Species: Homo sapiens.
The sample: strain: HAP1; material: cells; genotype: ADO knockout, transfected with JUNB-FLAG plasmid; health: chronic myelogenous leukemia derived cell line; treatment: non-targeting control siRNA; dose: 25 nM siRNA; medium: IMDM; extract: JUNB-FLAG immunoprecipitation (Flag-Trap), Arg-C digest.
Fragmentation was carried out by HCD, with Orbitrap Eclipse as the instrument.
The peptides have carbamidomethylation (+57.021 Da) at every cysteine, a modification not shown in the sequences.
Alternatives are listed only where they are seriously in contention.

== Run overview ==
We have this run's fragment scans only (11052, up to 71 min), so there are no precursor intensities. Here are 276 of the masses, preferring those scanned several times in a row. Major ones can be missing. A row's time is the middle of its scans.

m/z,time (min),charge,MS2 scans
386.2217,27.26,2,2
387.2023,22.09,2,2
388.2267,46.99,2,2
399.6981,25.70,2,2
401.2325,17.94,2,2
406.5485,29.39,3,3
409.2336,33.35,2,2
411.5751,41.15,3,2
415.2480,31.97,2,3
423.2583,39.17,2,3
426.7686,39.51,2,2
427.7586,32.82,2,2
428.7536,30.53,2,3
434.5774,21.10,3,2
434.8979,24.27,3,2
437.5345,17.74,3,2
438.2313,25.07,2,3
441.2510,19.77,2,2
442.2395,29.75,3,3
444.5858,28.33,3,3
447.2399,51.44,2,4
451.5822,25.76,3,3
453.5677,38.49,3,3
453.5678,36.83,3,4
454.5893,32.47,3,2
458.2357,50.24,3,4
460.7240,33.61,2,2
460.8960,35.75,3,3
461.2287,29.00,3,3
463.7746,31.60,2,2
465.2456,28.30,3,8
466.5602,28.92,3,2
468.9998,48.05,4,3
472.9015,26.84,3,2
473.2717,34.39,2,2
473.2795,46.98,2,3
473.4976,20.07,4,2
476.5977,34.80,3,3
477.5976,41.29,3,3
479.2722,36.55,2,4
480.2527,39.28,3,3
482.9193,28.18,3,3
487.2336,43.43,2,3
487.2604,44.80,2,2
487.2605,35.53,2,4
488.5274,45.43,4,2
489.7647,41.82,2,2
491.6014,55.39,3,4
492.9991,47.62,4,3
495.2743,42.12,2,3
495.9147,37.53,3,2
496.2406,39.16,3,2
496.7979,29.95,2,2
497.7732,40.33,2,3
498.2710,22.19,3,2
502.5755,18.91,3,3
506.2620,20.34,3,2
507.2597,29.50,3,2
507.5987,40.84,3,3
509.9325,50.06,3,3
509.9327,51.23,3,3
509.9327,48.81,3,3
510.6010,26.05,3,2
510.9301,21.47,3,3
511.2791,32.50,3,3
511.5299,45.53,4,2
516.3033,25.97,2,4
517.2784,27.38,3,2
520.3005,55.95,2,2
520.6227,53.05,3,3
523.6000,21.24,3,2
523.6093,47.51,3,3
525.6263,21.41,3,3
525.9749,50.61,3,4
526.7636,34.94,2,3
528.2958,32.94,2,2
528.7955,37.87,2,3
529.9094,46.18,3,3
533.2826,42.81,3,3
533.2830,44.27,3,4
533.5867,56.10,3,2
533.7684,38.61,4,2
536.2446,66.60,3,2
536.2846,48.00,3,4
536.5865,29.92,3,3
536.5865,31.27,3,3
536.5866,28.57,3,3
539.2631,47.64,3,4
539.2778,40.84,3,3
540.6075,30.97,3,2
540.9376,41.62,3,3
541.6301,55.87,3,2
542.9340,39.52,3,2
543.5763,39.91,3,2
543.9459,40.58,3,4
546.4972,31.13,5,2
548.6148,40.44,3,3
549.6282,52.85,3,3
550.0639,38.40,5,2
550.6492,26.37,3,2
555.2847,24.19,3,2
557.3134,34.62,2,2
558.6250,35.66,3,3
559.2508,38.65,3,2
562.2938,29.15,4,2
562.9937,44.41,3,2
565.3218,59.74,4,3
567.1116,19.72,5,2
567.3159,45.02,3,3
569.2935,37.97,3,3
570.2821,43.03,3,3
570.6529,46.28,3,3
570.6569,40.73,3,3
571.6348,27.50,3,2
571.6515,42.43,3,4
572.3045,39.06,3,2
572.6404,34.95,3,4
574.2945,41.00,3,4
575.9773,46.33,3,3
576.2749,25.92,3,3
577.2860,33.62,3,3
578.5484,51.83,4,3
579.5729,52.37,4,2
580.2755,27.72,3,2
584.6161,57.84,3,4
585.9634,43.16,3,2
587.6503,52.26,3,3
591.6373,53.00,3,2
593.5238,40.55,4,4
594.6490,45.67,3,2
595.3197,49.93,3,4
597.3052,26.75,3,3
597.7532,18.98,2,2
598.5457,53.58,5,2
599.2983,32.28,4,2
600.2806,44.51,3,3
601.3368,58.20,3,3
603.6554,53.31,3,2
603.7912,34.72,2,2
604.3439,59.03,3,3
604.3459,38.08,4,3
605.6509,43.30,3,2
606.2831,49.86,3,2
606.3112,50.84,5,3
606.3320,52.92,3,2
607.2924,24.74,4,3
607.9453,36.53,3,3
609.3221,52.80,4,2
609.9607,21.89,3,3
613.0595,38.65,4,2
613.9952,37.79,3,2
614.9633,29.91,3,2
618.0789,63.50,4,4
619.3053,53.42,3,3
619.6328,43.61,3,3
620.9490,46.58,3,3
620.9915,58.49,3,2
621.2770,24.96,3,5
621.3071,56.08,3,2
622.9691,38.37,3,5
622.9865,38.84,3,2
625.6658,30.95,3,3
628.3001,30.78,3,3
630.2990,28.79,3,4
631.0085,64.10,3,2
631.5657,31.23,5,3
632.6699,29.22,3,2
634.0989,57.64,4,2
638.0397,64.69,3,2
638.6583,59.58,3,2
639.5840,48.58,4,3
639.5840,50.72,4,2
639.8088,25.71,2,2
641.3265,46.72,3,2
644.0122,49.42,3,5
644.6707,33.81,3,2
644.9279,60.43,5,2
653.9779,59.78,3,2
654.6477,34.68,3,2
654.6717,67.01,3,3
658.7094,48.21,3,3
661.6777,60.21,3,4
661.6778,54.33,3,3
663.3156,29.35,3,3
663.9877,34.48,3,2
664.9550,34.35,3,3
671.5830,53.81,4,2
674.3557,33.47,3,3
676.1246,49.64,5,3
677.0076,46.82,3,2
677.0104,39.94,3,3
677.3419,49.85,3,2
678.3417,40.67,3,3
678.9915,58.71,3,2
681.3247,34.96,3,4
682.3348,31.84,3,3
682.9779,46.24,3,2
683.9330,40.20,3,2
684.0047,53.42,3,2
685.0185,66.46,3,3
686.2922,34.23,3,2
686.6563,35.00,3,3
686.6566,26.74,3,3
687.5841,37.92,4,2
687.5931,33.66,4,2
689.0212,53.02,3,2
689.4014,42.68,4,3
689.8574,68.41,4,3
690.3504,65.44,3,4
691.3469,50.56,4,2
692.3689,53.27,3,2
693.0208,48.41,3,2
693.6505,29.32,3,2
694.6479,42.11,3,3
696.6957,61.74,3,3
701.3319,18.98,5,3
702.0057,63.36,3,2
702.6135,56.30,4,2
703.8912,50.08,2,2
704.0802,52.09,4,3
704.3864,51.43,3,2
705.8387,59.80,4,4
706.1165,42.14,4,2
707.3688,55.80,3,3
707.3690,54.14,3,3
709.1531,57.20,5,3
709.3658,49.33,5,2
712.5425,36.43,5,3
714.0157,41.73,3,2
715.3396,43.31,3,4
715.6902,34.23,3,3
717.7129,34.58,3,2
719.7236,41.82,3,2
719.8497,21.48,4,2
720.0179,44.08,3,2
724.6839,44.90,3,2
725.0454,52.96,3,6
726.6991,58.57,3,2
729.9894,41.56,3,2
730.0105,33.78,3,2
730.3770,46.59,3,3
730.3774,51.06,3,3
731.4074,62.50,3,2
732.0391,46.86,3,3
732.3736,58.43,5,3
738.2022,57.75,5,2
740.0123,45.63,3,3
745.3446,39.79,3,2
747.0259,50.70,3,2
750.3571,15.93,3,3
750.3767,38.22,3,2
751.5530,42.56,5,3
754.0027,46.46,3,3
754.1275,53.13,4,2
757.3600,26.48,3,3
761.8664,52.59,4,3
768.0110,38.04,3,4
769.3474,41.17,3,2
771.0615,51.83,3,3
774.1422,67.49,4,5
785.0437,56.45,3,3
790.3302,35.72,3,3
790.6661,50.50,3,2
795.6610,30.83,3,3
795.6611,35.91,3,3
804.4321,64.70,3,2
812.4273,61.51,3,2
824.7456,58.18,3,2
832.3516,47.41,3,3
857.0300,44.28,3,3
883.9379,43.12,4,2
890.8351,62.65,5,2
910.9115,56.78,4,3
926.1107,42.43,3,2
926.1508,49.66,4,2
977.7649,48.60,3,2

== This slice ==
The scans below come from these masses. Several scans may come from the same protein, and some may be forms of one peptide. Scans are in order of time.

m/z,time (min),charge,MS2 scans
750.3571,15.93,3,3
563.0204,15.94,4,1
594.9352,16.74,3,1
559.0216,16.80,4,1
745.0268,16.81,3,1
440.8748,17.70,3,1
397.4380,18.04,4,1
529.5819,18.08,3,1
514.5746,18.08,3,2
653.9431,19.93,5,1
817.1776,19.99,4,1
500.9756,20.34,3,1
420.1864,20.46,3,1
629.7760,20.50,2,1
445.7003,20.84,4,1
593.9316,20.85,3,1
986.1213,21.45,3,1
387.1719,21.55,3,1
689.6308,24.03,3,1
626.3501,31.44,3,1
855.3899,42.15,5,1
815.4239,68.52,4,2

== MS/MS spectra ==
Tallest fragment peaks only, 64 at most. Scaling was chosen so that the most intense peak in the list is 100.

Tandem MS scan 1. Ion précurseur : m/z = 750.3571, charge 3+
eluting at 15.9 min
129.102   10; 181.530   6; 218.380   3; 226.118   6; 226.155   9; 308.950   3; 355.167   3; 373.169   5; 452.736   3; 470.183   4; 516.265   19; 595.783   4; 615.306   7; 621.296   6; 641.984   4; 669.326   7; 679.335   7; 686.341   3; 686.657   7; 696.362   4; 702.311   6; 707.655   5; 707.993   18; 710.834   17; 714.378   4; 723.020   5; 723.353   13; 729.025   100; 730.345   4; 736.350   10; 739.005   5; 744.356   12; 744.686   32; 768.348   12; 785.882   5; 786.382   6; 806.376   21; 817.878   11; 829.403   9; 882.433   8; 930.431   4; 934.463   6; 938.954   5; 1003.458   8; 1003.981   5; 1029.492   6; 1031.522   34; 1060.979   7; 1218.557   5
Ions assigned:
- p-CH4SO+++, 729.025
- y10, 1031.522
- p-NH3+++, 744.686
- y8, 806.376
- y10++, 516.265
- y14++, 710.834
- y15++, 768.348
- p-H2O+++, 744.356
- y16++, 817.878
- y15-CH4SO++, 736.350
- b7, 829.403
- PK internal, 226.155
- y19++, 1003.458
- y20++, 1060.979
- b5, 615.306
- y9, 934.463
- b2-H2O, 226.118
- y16-CH4SO++ M+1, 786.382
- y14-NH3++, 702.311
- y6, 621.296
- y20+++, 707.655
- y18++, 938.954
- y16-CH4SO++, 785.882
- b3, 373.169
- b11, 1218.557
- y18-NH3++, 930.431
- b6-H2O, 696.362
- b4-NH3, 470.183
- b6, 714.378
- b3-H2O, 355.167
Top candidate: KDENKVDGM(ox)NAPKGQTGNSSR
Assignment confidence: high, 99%

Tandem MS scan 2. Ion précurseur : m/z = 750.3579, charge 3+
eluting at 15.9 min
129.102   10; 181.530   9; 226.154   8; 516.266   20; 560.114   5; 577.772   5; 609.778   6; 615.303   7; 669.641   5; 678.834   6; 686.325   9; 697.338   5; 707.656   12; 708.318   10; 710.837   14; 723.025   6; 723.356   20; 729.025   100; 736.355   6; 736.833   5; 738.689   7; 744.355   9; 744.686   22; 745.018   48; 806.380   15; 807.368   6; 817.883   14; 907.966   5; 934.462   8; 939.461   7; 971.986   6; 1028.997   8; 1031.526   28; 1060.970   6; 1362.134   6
Same precursor as scan 1 and at about the same time. The peaks in common include that scan's y8, y9, y10, y10++, y14++, y16++, y20++ and y20+++.
Ions assigned:
- p-CH4SO+++, 729.025
- p-NH3+++ M+1, 745.018
- y10, 1031.526
- p-NH3+++, 744.686
- y10++, 516.266
- y8, 806.380
- y14++, 710.837
- y16++, 817.883
- y20+++, 707.656
- p-H2O+++, 744.355
- y9, 934.462
- b5, 615.303
- y14-CH4SO++, 678.834
- b11++, 609.778
- y20++, 1060.970
Top candidate: KDENKVDGM(ox)NAPKGQTGNSSR
Assignment confidence: fairly high, 90%

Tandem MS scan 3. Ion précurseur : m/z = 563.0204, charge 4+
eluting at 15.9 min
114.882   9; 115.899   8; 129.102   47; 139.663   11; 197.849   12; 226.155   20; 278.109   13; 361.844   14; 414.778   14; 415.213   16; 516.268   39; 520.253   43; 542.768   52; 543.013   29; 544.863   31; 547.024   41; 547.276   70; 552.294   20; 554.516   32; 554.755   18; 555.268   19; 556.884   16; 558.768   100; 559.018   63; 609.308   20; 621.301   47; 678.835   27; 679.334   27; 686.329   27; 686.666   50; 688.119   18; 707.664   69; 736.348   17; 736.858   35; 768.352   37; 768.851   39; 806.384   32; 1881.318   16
Same neutral mass as scan 2, in a different charge state and at about the same time. Recurring here: scan 2's y8, y10++ and y20+++.
Ions assigned:
- p-NH3++++, 558.768
- p-CH4SO++++ M+1, 547.276
- y20+++, 707.664
- p-NH3++++ M+1, 559.018
- y6, 621.301
- y5, 520.253
- p-CH4SO++++, 547.024
- y15++ M+1, 768.851
- y10++, 516.268
- y15++, 768.352
- y8, 806.384
- b7++, 415.213
Top candidate: KDENKVDGM(ox)NAPKGQTGNSSR
Assignment confidence: fairly high, 90%

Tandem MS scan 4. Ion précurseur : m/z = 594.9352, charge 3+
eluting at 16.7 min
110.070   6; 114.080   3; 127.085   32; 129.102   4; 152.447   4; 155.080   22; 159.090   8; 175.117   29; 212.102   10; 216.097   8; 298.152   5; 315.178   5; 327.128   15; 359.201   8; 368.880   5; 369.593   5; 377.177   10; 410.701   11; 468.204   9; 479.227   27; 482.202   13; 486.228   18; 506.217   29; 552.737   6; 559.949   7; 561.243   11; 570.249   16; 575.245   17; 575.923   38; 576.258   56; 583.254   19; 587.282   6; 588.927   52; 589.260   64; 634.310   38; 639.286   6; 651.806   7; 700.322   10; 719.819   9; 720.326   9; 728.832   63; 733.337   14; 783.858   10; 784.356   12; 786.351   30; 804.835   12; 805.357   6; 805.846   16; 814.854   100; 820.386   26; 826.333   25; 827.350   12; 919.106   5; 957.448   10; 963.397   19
Ions assigned:
- y14++, 814.854
- p-NH3+++, 589.260
- y12++, 728.832
- y15+++ M+1, 576.258
- p-H2O+++, 588.927
- y15+++, 575.923
- y5, 634.310
- a2, 127.085
- y13++, 786.351
- y1, 175.117
- y4, 506.217
- y7++, 479.227
- y6, 820.386
- b9, 826.333
- b2, 155.080
- b10, 963.397
- b11++, 575.245
- y14-H2O++, 805.846
- b4, 327.128
- b10++, 482.202
- b15++, 804.835
- y6++, 410.701
- b3, 212.102
- y3, 377.177
- y11++, 700.322
- y7, 957.448
- y12-NH3++, 720.326
- y12-H2O++, 719.819
- immonium W, 159.090
- b12++, 639.286
- immonium H, 110.070
- WK internal, 315.178
Top candidate: GPGDGGNRDHWKESDR
Assignment confidence: high, 99%

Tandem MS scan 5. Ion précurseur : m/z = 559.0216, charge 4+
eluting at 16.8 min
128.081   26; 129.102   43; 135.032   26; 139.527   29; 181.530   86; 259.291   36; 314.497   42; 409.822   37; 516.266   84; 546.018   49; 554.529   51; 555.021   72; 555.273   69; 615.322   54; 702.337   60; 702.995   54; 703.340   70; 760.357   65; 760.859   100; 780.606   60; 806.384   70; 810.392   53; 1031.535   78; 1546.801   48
Against scan 1, the neutral mass is about 15.99 Da lighter. Recurring here: scan 1's y8, y10 and y10++. Shifted by that mass, divided by the ion's charge: scan 1's y15++ to 760.357, y20+++ to 702.337.
Ions assigned:
- y15++ M+1, 760.859
- y10++, 516.266
- y10, 1031.535
- y8, 806.384
- y15++, 760.357
- y20+++, 702.337
- b5, 615.322
- p-H2O++++, 554.529
Top candidate: KDENKVDGMNAPKGQTGNSSR
Assignment confidence: fairly high, 90%

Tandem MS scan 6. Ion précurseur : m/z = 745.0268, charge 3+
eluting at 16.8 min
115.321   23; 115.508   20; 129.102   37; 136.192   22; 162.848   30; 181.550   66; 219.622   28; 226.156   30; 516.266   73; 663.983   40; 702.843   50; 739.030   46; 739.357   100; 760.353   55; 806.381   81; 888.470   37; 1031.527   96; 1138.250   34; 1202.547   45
Same neutral mass as scan 5, in a different charge state and at about the same time. Recurring here: that scan's y8, y10, y10++ and y15++.
Ions assigned:
- p-NH3+++, 739.357
- y10, 1031.527
- y8, 806.381
- y10++, 516.266
- y15++, 760.353
- y14++, 702.843
- p-H2O+++, 739.030
- b11, 1202.547
- PK internal, 226.156
Top candidate: KDENKVDGMNAPKGQTGNSSR
Assignment confidence: low, 60%

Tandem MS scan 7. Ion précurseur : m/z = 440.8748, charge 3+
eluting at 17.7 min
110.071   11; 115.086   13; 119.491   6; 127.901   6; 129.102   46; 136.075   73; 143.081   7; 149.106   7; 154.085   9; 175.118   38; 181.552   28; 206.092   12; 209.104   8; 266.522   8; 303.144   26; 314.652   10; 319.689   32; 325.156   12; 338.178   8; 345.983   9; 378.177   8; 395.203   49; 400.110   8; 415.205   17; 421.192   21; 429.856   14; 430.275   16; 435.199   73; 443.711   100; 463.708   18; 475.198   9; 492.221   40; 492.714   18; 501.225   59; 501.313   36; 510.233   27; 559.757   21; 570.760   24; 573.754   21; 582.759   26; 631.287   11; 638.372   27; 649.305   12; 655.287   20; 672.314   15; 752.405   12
Ions assigned:
- y7++, 443.711
- b3, 435.199
- immonium Y, 136.075
- y8++, 501.225
- y3, 395.203
- b4, 492.221
- y1, 175.118
- y4, 510.233
- b2-NH3, 303.144
- y9-NH3++, 570.760
- b9++, 573.754
- b5, 655.287
- y8-NH3++, 492.714
- b7++, 463.708
- y6++, 415.205
- y5-NH3, 649.305
- y5-NH3++, 325.156
- b4-NH3, 475.198
- y3-NH3, 378.177
- y2, 338.178
Top candidate: YRDGYRDGYR
Assignment confidence: high, 99%

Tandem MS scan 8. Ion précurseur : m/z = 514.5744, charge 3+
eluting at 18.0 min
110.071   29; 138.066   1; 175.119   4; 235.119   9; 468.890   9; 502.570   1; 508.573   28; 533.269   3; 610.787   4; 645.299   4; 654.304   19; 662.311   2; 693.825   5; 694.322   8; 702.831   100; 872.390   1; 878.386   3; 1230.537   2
Ions assigned:
- y11++, 702.831
- immonium H, 110.071
- p-H2O+++, 508.573
- y10++, 654.304
- y11+++, 468.890
- b2, 235.119
- y11-NH3++, 694.322
- y11-H2O++, 693.825
- y9++, 610.787
- y10-H2O++, 645.299
- y1, 175.119
- y7, 878.386
- y4, 533.269
- y5, 662.311
Top candidate: HPSWRSEETQER
Assignment confidence: high, 99%

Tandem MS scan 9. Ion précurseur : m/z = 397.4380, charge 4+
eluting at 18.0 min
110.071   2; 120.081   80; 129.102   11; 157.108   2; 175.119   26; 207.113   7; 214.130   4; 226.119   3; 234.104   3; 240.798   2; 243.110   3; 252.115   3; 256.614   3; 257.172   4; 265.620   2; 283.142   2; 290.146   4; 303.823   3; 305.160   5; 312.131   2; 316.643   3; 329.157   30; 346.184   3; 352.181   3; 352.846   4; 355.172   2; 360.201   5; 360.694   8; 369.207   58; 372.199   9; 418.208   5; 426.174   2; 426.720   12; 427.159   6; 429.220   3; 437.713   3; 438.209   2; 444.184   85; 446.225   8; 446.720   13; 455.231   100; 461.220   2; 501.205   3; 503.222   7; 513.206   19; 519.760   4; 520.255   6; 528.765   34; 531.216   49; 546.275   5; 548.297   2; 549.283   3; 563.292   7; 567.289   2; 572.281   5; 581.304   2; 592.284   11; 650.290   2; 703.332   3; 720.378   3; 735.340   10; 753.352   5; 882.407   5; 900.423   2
Ions assigned:
- y7++, 455.231
- b4, 444.184
- immonium F, 120.081
- y5++, 369.207
- b5, 531.216
- y8++, 528.765
- b3, 329.157
- y1, 175.119
- b5-H2O, 513.206
- y7-NH3++, 446.720
- y6++, 426.720
- y4-NH3, 592.284
- y5-NH3++, 360.694
- y7-H2O++, 446.225
- a5, 503.222
- DKYR internal, 563.292
- y8-NH3++, 520.255
- b4-NH3, 427.159
- y5-H2O++, 360.201
- y9++, 572.281
- y4++, 305.160
- y6-NH3++, 418.208
- b2, 214.130
- y2, 290.146
- y8-H2O++, 519.760
- y8+++, 352.846
- y3-NH3, 429.220
- y7+++, 303.823
- y5-NH3, 720.378
- b3-NH3, 312.131
- b4-H2O, 426.174
- y1-H2O, 157.108
Top candidate: RGDDSFGDKYRDR
Assignment confidence: high, 99%

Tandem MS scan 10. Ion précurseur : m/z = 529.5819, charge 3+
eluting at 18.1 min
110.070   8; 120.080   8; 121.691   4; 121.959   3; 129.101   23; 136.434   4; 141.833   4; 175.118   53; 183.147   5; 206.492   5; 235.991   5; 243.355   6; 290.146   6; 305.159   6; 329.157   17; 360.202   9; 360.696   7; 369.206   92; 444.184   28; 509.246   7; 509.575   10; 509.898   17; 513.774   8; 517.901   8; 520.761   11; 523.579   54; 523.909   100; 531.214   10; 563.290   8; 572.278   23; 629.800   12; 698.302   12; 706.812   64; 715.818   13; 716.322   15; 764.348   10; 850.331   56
Same neutral mass as scan 9, at another charge and at about the same time. The peaks in common include scan 9's b3, b4, b5, y1, y2, y4++, y5++ and y9++.
Ions assigned:
- p-NH3+++, 523.909
- y5++, 369.206
- b12++, 706.812
- b8, 850.331
- p-H2O+++, 523.579
- y1, 175.118
- b4, 444.184
- y9++, 572.278
- b3, 329.157
- y12++ M+1, 716.322
- y12++, 715.818
- y10++, 629.800
- b12-NH3++, 698.302
- b5, 531.214
- y5-H2O++, 360.202
- immonium F, 120.080
- DKYR internal, 563.290
- y5-NH3++, 360.696
- y2, 290.146
- y4++, 305.159
Top candidate: RGDDSFGDKYRDR
Assignment confidence: high, 99%

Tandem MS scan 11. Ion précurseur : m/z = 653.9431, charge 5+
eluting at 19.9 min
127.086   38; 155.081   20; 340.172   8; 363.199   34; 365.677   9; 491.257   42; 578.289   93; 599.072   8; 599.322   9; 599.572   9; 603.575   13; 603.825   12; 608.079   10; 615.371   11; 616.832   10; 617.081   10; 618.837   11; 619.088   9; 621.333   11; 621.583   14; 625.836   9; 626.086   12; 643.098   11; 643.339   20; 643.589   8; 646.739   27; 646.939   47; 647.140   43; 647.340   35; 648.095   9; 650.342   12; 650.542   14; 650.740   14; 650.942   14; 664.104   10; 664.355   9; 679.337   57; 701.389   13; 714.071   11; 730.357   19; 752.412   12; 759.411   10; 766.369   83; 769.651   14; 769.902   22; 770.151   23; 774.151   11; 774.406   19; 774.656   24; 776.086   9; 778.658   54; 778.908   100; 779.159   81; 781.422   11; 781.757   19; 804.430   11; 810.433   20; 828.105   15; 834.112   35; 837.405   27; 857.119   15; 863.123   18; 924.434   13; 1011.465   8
Ions assigned:
- y5, 578.289
- y7, 766.369
- y6, 679.337
- y4, 491.257
- a2, 127.086
- b23+++, 834.112
- y3, 363.199
- y8, 837.405
- b2, 155.081
- b22+++, 810.433
- b21+++ M+1, 781.757
- b24+++, 863.123
- p-NH3^5 M+1, 650.740
- p-NH3^5, 650.542
- p-NH3^5 M+2, 650.942
- y9, 924.434
- b20+++, 752.412
- p-H2O^5, 650.342
- b21+++, 781.422
- b11++, 615.371
- b19+++, 714.071
- y10, 1011.465
- y6++, 340.172
Top candidate: GPPQRPKLNLKPRSTPKEDDSSASTSQSTR
Assignment confidence: fairly high, 90%

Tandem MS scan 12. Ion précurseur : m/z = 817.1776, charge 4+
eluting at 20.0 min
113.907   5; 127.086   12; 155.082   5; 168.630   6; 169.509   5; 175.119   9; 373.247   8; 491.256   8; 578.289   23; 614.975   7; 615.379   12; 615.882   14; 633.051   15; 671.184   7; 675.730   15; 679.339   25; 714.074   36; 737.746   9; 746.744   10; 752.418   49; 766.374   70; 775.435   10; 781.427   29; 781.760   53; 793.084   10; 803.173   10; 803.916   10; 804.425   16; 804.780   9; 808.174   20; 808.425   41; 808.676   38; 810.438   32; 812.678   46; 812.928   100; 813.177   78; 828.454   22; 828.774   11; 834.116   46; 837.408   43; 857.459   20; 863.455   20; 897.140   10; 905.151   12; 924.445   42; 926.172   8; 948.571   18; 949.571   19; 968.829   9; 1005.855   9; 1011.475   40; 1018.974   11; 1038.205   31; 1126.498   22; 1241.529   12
The same neutral mass as scan 11, in a different charge state and at about the same time. Recurring here: that scan's b23+++, y4, y5, y6, y7, y8, y9 and y10.
Ions assigned:
- p-NH3++++, 812.928
- p-NH3++++ M+1, 813.177
- y7, 766.374
- b21+++ M+1, 781.760
- b20+++, 752.418
- b23+++, 834.116
- p-H2O++++, 812.678
- y8, 837.408
- y9, 924.445
- y10, 1011.475
- b19+++, 714.074
- b22+++, 810.438
- b21+++, 781.427
- y6, 679.339
- y5, 578.289
- y11, 1126.498
- b17++, 948.571
- b18+++, 675.730
- b11++ M+1, 615.882
- b11++, 615.379
- a2, 127.086
- y12, 1241.529
- y19++, 1018.974
- y1, 175.119
- y4, 491.256
- b2, 155.082
Top candidate: GPPQRPKLNLKPRSTPKEDDSSASTSQSTR
Assignment confidence: fairly high, 90%

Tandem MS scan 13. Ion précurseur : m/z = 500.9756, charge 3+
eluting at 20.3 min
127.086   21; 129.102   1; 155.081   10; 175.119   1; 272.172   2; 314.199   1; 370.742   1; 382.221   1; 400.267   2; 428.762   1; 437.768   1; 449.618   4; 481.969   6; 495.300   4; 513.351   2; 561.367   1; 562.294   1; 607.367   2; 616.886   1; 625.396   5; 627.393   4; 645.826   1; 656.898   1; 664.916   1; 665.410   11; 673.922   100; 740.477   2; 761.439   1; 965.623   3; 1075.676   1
Ions assigned:
- y11++, 673.922
- a2, 127.086
- y11-NH3++, 665.410
- b2, 155.081
- y12+++, 481.969
- y10++, 625.396
- p-NH3+++, 495.300
- y5, 627.393
- y11+++, 449.618
- y8, 965.623
- y3, 400.267
- y4, 513.351
- y2, 272.172
- PQRPK internal, 607.367
- y6, 740.477
- b7, 761.439
- PQR internal, 382.221
- b8++, 437.768
- y10-NH3++, 616.886
- y6++, 370.742
- y9++, 561.367
- b8-H2O++, 428.762
- y1, 175.119
- y5++, 314.199
Top candidate: GPPQRPKLNLKPR
Assignment confidence: high, 99%

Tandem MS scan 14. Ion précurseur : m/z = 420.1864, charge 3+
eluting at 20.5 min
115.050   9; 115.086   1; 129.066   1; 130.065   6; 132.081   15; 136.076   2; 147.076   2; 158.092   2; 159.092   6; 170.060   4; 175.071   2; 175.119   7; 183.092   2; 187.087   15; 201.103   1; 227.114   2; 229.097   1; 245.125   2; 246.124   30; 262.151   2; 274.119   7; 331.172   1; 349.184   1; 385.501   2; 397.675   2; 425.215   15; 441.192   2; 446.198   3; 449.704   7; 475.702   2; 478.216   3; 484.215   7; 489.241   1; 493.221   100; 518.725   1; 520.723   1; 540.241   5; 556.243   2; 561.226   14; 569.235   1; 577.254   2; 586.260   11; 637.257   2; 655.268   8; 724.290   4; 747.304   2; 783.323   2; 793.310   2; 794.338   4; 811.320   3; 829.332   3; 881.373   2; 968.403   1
Ions assigned:
- y8++, 493.221
- a2, 246.124
- y3, 425.215
- y9++, 586.260
- y5, 655.268
- y1, 175.119
- y8-H2O++, 484.215
- y7++, 449.704
- b2, 274.119
- immonium W, 159.092
- y4, 540.241
- y6-NH3, 794.338
- SSRD internal, 446.198
- y1-NH3, 158.092
- y2, 262.151
- y7-NH3, 881.373
- y2-NH3, 245.125
- y9-H2O++, 577.254
- y7-NH3++, 441.192
- y6-NH3++, 397.675
- SS-CO internal, 147.076
- immonium Y, 136.076
- SS internal, 175.071
- y5-H2O, 637.257
- SSR internal, 331.172
- y8-NH3, 968.403
Top candidate: SWSSRDDYSR
Assignment confidence: high, 99%

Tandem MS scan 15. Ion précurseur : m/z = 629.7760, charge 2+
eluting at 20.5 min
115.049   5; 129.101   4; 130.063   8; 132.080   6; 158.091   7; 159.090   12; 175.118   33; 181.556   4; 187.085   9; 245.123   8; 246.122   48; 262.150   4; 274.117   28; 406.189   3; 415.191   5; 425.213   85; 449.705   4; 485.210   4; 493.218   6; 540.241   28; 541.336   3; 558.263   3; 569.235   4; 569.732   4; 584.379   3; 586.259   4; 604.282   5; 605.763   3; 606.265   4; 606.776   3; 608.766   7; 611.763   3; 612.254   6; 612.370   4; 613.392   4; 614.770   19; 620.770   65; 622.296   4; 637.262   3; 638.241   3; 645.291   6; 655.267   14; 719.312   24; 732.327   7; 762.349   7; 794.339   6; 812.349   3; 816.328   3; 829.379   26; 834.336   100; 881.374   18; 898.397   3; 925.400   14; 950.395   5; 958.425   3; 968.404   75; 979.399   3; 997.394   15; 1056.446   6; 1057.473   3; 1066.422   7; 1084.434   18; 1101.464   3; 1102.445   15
The same neutral mass as scan 14, in a different charge state and at about the same time. Recurring here: scan 14's y1, y2, y3, y4, y5, y7++, y8++ and y9++.
Ions assigned:
- b7, 834.336
- y3, 425.213
- y8-NH3, 968.404
- p-H2O++, 620.770
- a2, 246.122
- y1, 175.118
- y4, 540.241
- b2, 274.117
- b6, 719.312
- b9, 1084.434
- y7-NH3, 881.374
- b8, 997.394
- y5, 655.267
- immonium W, 159.090
- y2-NH3, 245.123
- b9-H2O, 1066.422
- y1-NH3, 158.091
- y8++, 493.218
- y6-NH3, 794.339
- b5, 604.282
- y9++, 586.259
- y2, 262.150
- y7++, 449.705
- y6++, 406.189
- b8-H2O, 979.399
- b7-H2O, 816.328
- y7, 898.397
- y5-H2O, 637.262
- y5-NH3, 638.241
Top candidate: SWSSRDDYSR
Assignment confidence: high, 99%

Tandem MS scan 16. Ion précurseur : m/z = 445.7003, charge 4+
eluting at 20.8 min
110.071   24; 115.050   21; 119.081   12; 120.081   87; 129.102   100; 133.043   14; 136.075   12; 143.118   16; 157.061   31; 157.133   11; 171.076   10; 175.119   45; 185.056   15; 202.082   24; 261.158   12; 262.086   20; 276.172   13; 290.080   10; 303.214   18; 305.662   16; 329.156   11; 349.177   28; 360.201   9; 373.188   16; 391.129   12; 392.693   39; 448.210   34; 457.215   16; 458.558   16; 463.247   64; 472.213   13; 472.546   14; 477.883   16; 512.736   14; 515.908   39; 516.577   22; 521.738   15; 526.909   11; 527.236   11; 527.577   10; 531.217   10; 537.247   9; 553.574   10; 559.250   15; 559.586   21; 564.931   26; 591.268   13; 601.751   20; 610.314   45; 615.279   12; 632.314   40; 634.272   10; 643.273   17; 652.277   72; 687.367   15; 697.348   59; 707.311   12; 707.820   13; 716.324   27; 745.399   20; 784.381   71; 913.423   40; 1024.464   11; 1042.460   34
Ions assigned:
- immonium F, 120.081
- y10++, 652.277
- y6, 784.381
- y3, 463.247
- y5, 697.348
- y4, 610.314
- y1, 175.119
- y7, 913.423
- y6++, 392.693
- y7-H2O++, 448.210
- y8, 1042.460
- y5++, 349.177
- y11++, 716.324
- b2, 202.082
- TC internal, 262.086
- y9++, 601.751
- y2, 303.214
- y10-H2O++, 643.273
- y4++, 305.662
- y7++, 457.215
- y11+++, 477.883
- b2-NH3, 185.056
- y8++, 521.738
- immonium C(cam), 133.043
- y8-H2O++, 512.736
- y11-NH3++, 707.820
- FK internal, 276.172
- TCE internal, 391.129
- y11-H2O++, 707.311
- y8-H2O, 1024.464
- y12+++, 526.909
- CE internal, 290.080
- FKTC internal, 537.247
Top candidate: SNFKTCEESSFCKR
Assignment confidence: high, 99%

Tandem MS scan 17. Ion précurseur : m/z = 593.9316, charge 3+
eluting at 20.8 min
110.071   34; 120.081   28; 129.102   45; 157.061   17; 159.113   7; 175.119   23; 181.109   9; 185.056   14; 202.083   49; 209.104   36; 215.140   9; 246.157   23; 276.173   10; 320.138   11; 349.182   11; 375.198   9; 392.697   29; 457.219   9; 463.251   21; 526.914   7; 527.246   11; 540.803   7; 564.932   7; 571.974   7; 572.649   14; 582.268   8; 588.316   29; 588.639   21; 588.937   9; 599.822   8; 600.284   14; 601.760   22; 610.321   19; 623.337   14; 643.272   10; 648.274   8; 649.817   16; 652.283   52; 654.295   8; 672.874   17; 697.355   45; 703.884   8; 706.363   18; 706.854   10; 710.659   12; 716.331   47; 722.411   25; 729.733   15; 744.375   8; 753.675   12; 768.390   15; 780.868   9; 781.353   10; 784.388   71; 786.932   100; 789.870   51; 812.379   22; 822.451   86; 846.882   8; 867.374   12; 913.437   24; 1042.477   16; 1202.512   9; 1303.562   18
Same neutral mass as scan 16, in a different charge state and at about the same time. The peaks in common include that scan's y6++, y7, y7++, y8, y9++, y10++, y11++ and y12+++.
Ions assigned:
- y6, 784.388
- y10++, 652.283
- y12++, 789.870
- b2, 202.083
- y11++, 716.331
- y5, 697.355
- y6++, 392.697
- immonium F, 120.081
- y7, 913.437
- y1, 175.119
- y9++, 601.760
- y3, 463.251
- y4, 610.321
- y10, 1303.562
- y8, 1042.477
- b2-NH3, 185.056
- b7, 867.374
- y12+++ M+1, 527.246
- y5++, 349.182
- FK internal, 276.173
- y12-NH3++, 781.353
- y10-H2O++, 643.272
- y7++, 457.219
- y9, 1202.512
- y12-H2O++, 780.868
- y13++, 846.882
- y12+++, 526.914
- y13+++, 564.932
Top candidate: SNFKTCEESSFCKR
Assignment confidence: high, 99%

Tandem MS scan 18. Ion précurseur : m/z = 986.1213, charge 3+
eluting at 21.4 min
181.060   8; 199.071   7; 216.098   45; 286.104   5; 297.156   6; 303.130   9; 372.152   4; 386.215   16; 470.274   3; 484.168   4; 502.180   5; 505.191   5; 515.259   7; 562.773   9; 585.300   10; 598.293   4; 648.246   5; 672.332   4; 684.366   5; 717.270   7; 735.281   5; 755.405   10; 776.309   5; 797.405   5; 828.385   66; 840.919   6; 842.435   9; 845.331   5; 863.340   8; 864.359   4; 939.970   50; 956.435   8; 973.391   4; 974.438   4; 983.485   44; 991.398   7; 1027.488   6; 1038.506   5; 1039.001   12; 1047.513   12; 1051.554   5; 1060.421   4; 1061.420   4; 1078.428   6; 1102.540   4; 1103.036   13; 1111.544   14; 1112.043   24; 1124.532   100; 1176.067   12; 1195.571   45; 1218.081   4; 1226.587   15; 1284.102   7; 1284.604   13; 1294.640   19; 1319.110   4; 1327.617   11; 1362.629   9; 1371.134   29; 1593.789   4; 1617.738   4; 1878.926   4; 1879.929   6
Ions assigned:
- y11, 1124.532
- y8, 828.385
- y20++, 939.970
- b2, 216.098
- y12, 1195.571
- y21++, 983.485
- y28++, 1371.134
- y23++ M+1, 1112.043
- y13, 1294.640
- y4, 386.215
- y25++, 1226.587
- y23++, 1111.544
- y23-NH3++, 1103.036
- y26++ M+1, 1284.604
- y22++, 1047.513
- y24++, 1176.067
- y22-NH3++, 1039.001
- y27++, 1327.617
- y11++, 562.773
- y28-NH3++, 1362.629
- b3, 303.130
- y9, 956.435
- b8, 863.340
- b7-H2O, 717.270
- b9, 991.398
- y5, 515.259
- b2-NH3, 199.071
- y26++, 1284.102
- y18++, 840.919
- y10, 1027.488
- b10, 1078.428
- PAQ internal, 297.156
- y20 M+1, 1879.929
- b8-H2O, 845.331
- b7, 735.281
- y22-H2O++, 1038.506
- b3-NH3, 286.104
- b5, 505.191
- y17++, 797.405
- b10-H2O M+1, 1061.420
- b4-H2O, 372.152
- b10-H2O, 1060.421
- y20, 1878.926
- y27-NH3++, 1319.110
- y12++, 598.293
- y17, 1593.789
- y23-H2O++, 1102.540
- b9-H2O, 973.391
- y25-NH3++, 1218.081
Top candidate: SQSSDTEQQSPTSGGGKVAPAQPSEEGPGR
Assignment confidence: high, 99%

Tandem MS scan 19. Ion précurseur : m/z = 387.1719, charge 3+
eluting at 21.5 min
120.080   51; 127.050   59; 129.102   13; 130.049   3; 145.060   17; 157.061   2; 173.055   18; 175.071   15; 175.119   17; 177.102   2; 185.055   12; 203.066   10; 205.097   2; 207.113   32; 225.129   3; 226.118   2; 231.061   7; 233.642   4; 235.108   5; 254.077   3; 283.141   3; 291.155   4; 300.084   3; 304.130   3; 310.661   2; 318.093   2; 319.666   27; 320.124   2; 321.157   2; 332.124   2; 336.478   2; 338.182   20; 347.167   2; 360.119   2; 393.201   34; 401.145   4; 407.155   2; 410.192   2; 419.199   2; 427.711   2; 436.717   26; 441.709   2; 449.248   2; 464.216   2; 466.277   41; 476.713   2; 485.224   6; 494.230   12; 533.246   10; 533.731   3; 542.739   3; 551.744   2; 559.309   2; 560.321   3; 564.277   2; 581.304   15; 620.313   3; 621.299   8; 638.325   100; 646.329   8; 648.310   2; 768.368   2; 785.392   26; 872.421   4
Ions assigned:
- y5, 638.325
- immonium F, 120.080
- y3, 466.277
- y6++, 393.201
- SF-CO internal, 207.113
- y5++, 319.666
- y6, 785.392
- y7++, 436.717
- y2, 338.182
- b2, 173.055
- a2, 145.060
- y1, 175.119
- y4, 581.304
- DS-CO internal, 175.071
- y8++, 494.230
- DS-H2O internal, 185.055
- DS internal, 203.066
- y5-NH3, 621.299
- DD internal, 231.061
- y8-H2O++, 485.224
- SF internal, 235.108
- y4++, 291.155
- y7, 872.421
- y3++, 233.642
- y3-NH3++, 225.129
- y9-H2O++, 542.739
- DDS-H2O internal, 300.084
- y5-H2O, 620.313
- y7-H2O++, 427.711
- y3-NH3, 449.248
- FGD internal, 320.124
- GDKY internal, 464.216
- FG internal, 205.097
- y6-NH3, 768.368
- y4-NH3, 564.277
- y9++, 551.744
- DDS internal, 318.093
- FG-CO internal, 177.102
- y2-NH3, 321.157
- DSFG internal, 407.155
- y5-H2O++, 310.661
Top candidate: GDDSFGDKYR
Assignment confidence: high, 99%

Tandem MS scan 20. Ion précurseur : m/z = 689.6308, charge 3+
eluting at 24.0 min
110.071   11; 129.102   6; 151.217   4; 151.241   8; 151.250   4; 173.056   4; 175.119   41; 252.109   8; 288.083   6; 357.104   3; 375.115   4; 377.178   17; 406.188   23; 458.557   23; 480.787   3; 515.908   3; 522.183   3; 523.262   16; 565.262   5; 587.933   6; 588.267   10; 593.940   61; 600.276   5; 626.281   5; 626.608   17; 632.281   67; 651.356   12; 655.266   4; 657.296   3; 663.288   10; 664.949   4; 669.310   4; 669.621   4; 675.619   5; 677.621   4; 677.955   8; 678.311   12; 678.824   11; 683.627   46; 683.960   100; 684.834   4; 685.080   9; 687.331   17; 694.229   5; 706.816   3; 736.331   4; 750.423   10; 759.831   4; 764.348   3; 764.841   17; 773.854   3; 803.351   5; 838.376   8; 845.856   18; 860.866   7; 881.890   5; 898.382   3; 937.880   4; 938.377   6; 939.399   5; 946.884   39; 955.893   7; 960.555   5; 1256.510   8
Compared with scan 19, this peptide measures about 907.38 Da heavier. Recurring here: scan 19's b2 and y1. Moved by the same mass, divided by the ion's charge: scan 19's y3++ to 687.331 (y10++ here).
Ions assigned:
- p-NH3+++, 683.960
- y15+++, 632.281
- y14+++, 593.940
- p-H2O+++, 683.627
- y1, 175.119
- b16++, 946.884
- y6++, 406.188
- b14++, 845.856
- y3, 377.178
- y12-NH3++, 764.841
- y10++, 687.331
- y10-NH3++, 678.824
- b11, 1256.510
- y13-NH3++, 838.376
- b16-NH3++, 938.377
- b3, 288.083
- y15-NH3++, 939.399
- y14-NH3++, 881.890
- b7, 694.229
- b2, 173.056
- y11-NH3++, 736.331
- b4, 375.115
- b16-H2O++, 937.880
- y5, 655.266
- b12++, 706.816
- b4-H2O, 357.104
- y12-H2O++, 764.348
- b5, 522.183
Top candidate: GDDSFGDKYRDRYDSDR
Assignment confidence: high, 99%

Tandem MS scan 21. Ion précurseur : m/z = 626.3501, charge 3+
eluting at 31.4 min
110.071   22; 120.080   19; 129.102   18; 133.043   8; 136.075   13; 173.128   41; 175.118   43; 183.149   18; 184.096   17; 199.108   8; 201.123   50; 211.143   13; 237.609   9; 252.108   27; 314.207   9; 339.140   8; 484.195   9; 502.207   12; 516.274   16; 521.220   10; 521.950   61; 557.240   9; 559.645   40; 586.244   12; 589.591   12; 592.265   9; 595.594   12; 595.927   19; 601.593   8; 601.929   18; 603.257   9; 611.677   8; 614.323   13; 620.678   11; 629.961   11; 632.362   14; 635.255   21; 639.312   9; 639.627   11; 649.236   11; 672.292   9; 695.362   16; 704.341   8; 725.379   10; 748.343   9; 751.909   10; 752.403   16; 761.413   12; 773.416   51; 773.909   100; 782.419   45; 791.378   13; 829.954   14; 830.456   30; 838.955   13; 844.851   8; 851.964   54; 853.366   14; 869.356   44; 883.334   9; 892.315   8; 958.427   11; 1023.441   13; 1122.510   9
Ions assigned:
- y14-NH3++, 773.909
- y14+++, 521.950
- b16++, 851.964
- y14-H2O++, 773.416
- b2, 201.123
- y14++, 782.419
- y1, 175.118
- a2, 173.128
- y15+++, 559.645
- y15-NH3++, 830.456
- LP-CO internal, 183.149
- b12++, 632.362
- y15-H2O++, 829.954
- y5, 614.323
- y15++, 838.955
- LP internal, 211.143
- p-NH3+++, 620.678
- y13-NH3++, 725.379
- b3, 314.207
- PT internal, 199.108
Top candidate: SILPTAPRAAREPNIDR
Assignment confidence: fairly high, 90%

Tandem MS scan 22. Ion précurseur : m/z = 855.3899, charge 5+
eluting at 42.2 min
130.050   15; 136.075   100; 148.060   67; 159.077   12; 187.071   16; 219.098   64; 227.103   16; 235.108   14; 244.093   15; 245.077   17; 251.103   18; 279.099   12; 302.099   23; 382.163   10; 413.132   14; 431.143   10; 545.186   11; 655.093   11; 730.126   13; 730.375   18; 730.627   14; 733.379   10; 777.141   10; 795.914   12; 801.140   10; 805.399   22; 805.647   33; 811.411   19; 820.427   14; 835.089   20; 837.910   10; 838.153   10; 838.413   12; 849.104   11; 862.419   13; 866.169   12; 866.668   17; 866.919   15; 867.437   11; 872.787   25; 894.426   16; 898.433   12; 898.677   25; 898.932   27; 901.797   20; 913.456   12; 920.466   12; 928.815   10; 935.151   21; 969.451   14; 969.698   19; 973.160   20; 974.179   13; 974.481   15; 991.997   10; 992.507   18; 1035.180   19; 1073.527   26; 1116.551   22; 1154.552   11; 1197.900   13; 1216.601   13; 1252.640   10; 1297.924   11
Ions assigned:
- immonium Y, 136.075
- y1, 148.060
- y2, 219.098
- b31+++, 1073.527
- b25+++, 872.787
- DGE internal, 302.099
- b32+++, 1116.551
- b28+++, 973.160
- b24+++, 835.089
- b26+++, 901.797
- b23+++, 811.411
- b30+++, 1035.180
- b19++ M+1, 992.507
- DY-CO internal, 251.103
- ED internal, 245.077
- PE internal, 227.103
- GE internal, 187.071
- y1-H2O, 130.050
- EN internal, 244.093
- FS internal, 235.108
- b23++, 1216.601
- b15++, 795.914
- b2, 159.077
- DY internal, 279.099
- b33+++, 1154.552
- b37+++, 1297.924
- b21+++, 733.379
- GEDE internal, 431.143
- b19++, 991.997
- y3, 382.163
Top candidate: SAPEPKKPEENPASKFSSASKYAALSVDGEDENEGEDYAE
Assignment confidence: fairly high, 90%

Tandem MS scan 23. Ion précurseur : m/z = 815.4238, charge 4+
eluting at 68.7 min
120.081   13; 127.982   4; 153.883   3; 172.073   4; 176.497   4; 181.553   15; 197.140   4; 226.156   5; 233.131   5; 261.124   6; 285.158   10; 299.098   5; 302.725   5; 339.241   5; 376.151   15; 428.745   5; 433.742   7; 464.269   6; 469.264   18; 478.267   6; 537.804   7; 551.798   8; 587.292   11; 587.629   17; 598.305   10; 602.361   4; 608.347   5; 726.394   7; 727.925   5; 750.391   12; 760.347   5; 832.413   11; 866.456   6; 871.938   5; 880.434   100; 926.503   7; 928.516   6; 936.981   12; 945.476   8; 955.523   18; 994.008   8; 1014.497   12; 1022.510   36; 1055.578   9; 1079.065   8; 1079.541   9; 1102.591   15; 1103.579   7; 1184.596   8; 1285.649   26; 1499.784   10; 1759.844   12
Ions assigned:
- y14++, 880.434
- y17++, 1022.510
- y10, 1285.649
- y3, 469.264
- b9, 955.523
- y14+++ M+1, 587.629
- b10, 1102.591
- PYD internal, 376.151
- immonium F, 120.081
- y14, 1759.844
- y15++, 936.981
- y14+++, 587.292
- y4, 598.305
- LGN internal, 285.158
- y9, 1184.596
- y16++, 994.008
- y18++, 1079.065
- b10++, 551.798
- b8-H2O++, 433.742
- y7, 926.503
- y5, 726.394
- b9++, 478.267
- PY internal, 261.124
- b11++, 608.347
- b3, 339.241
- PY-CO internal, 233.131
- PK internal, 226.156
- b6-H2O, 602.361
- GN internal, 172.073
Top candidate: LPKSPPYTAFLGNLPYDVTEESIKEFFR
Assignment confidence: fairly high, 90%

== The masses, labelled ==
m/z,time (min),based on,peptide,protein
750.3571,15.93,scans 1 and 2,KDENKVDGM(ox)NAPKGQTGNSSR,EIF4B
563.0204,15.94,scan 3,KDENKVDGM(ox)NAPKGQTGNSSR,EIF4B
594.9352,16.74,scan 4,GPGDGGNRDHWKESDR,EIF4B
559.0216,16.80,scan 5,KDENKVDGMNAPKGQTGNSSR,EIF4B
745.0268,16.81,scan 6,KDENKVDGMNAPKGQTGNSSR (uncertain),"EIF4B, if the peptide is right"
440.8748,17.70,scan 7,YRDGYRDGYR,EIF4B
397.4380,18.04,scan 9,RGDDSFGDKYRDR,EIF4B
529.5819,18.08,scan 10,RGDDSFGDKYRDR,EIF4B
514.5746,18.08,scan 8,HPSWRSEETQER,EIF4B
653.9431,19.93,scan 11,GPPQRPKLNLKPRSTPKEDDSSASTSQSTR,EIF4B
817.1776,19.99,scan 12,GPPQRPKLNLKPRSTPKEDDSSASTSQSTR,EIF4B
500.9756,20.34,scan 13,GPPQRPKLNLKPR,EIF4B
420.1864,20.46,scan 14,SWSSRDDYSR,EIF4B
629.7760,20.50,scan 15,SWSSRDDYSR,EIF4B
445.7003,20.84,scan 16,SNFKTCEESSFCKR,GANAB
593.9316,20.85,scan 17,SNFKTCEESSFCKR,GANAB
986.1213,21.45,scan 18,SQSSDTEQQSPTSGGGKVAPAQPSEEGPGR,EIF4B
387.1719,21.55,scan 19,GDDSFGDKYR,EIF4B
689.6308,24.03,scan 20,GDDSFGDKYRDRYDSDR,EIF4B
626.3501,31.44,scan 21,SILPTAPRAAREPNIDR,EIF4B
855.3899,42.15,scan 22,SAPEPKKPEENPASKFSSASKYAALSVDGEDENEGEDYAE,EIF4B
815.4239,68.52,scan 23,LPKSPPYTAFLGNLPYDVTEESIKEFFR,EIF4B

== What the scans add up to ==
- Scans 1, 2, 3, 4, 5, 7, 8, 9, 10, 11, 12, 13, 14, 15, 18, 19, 20, 21, 22 and 23: 14 peptides of Eukaryotic translation initiation factor 4B (EIF4B, P23588). These scans cover residues 71-87, 90-117, 215-242, 309-318, 327-356, 404-415, 495-561 and 572-611 of its 611 residues. Scan 6 may belong here too.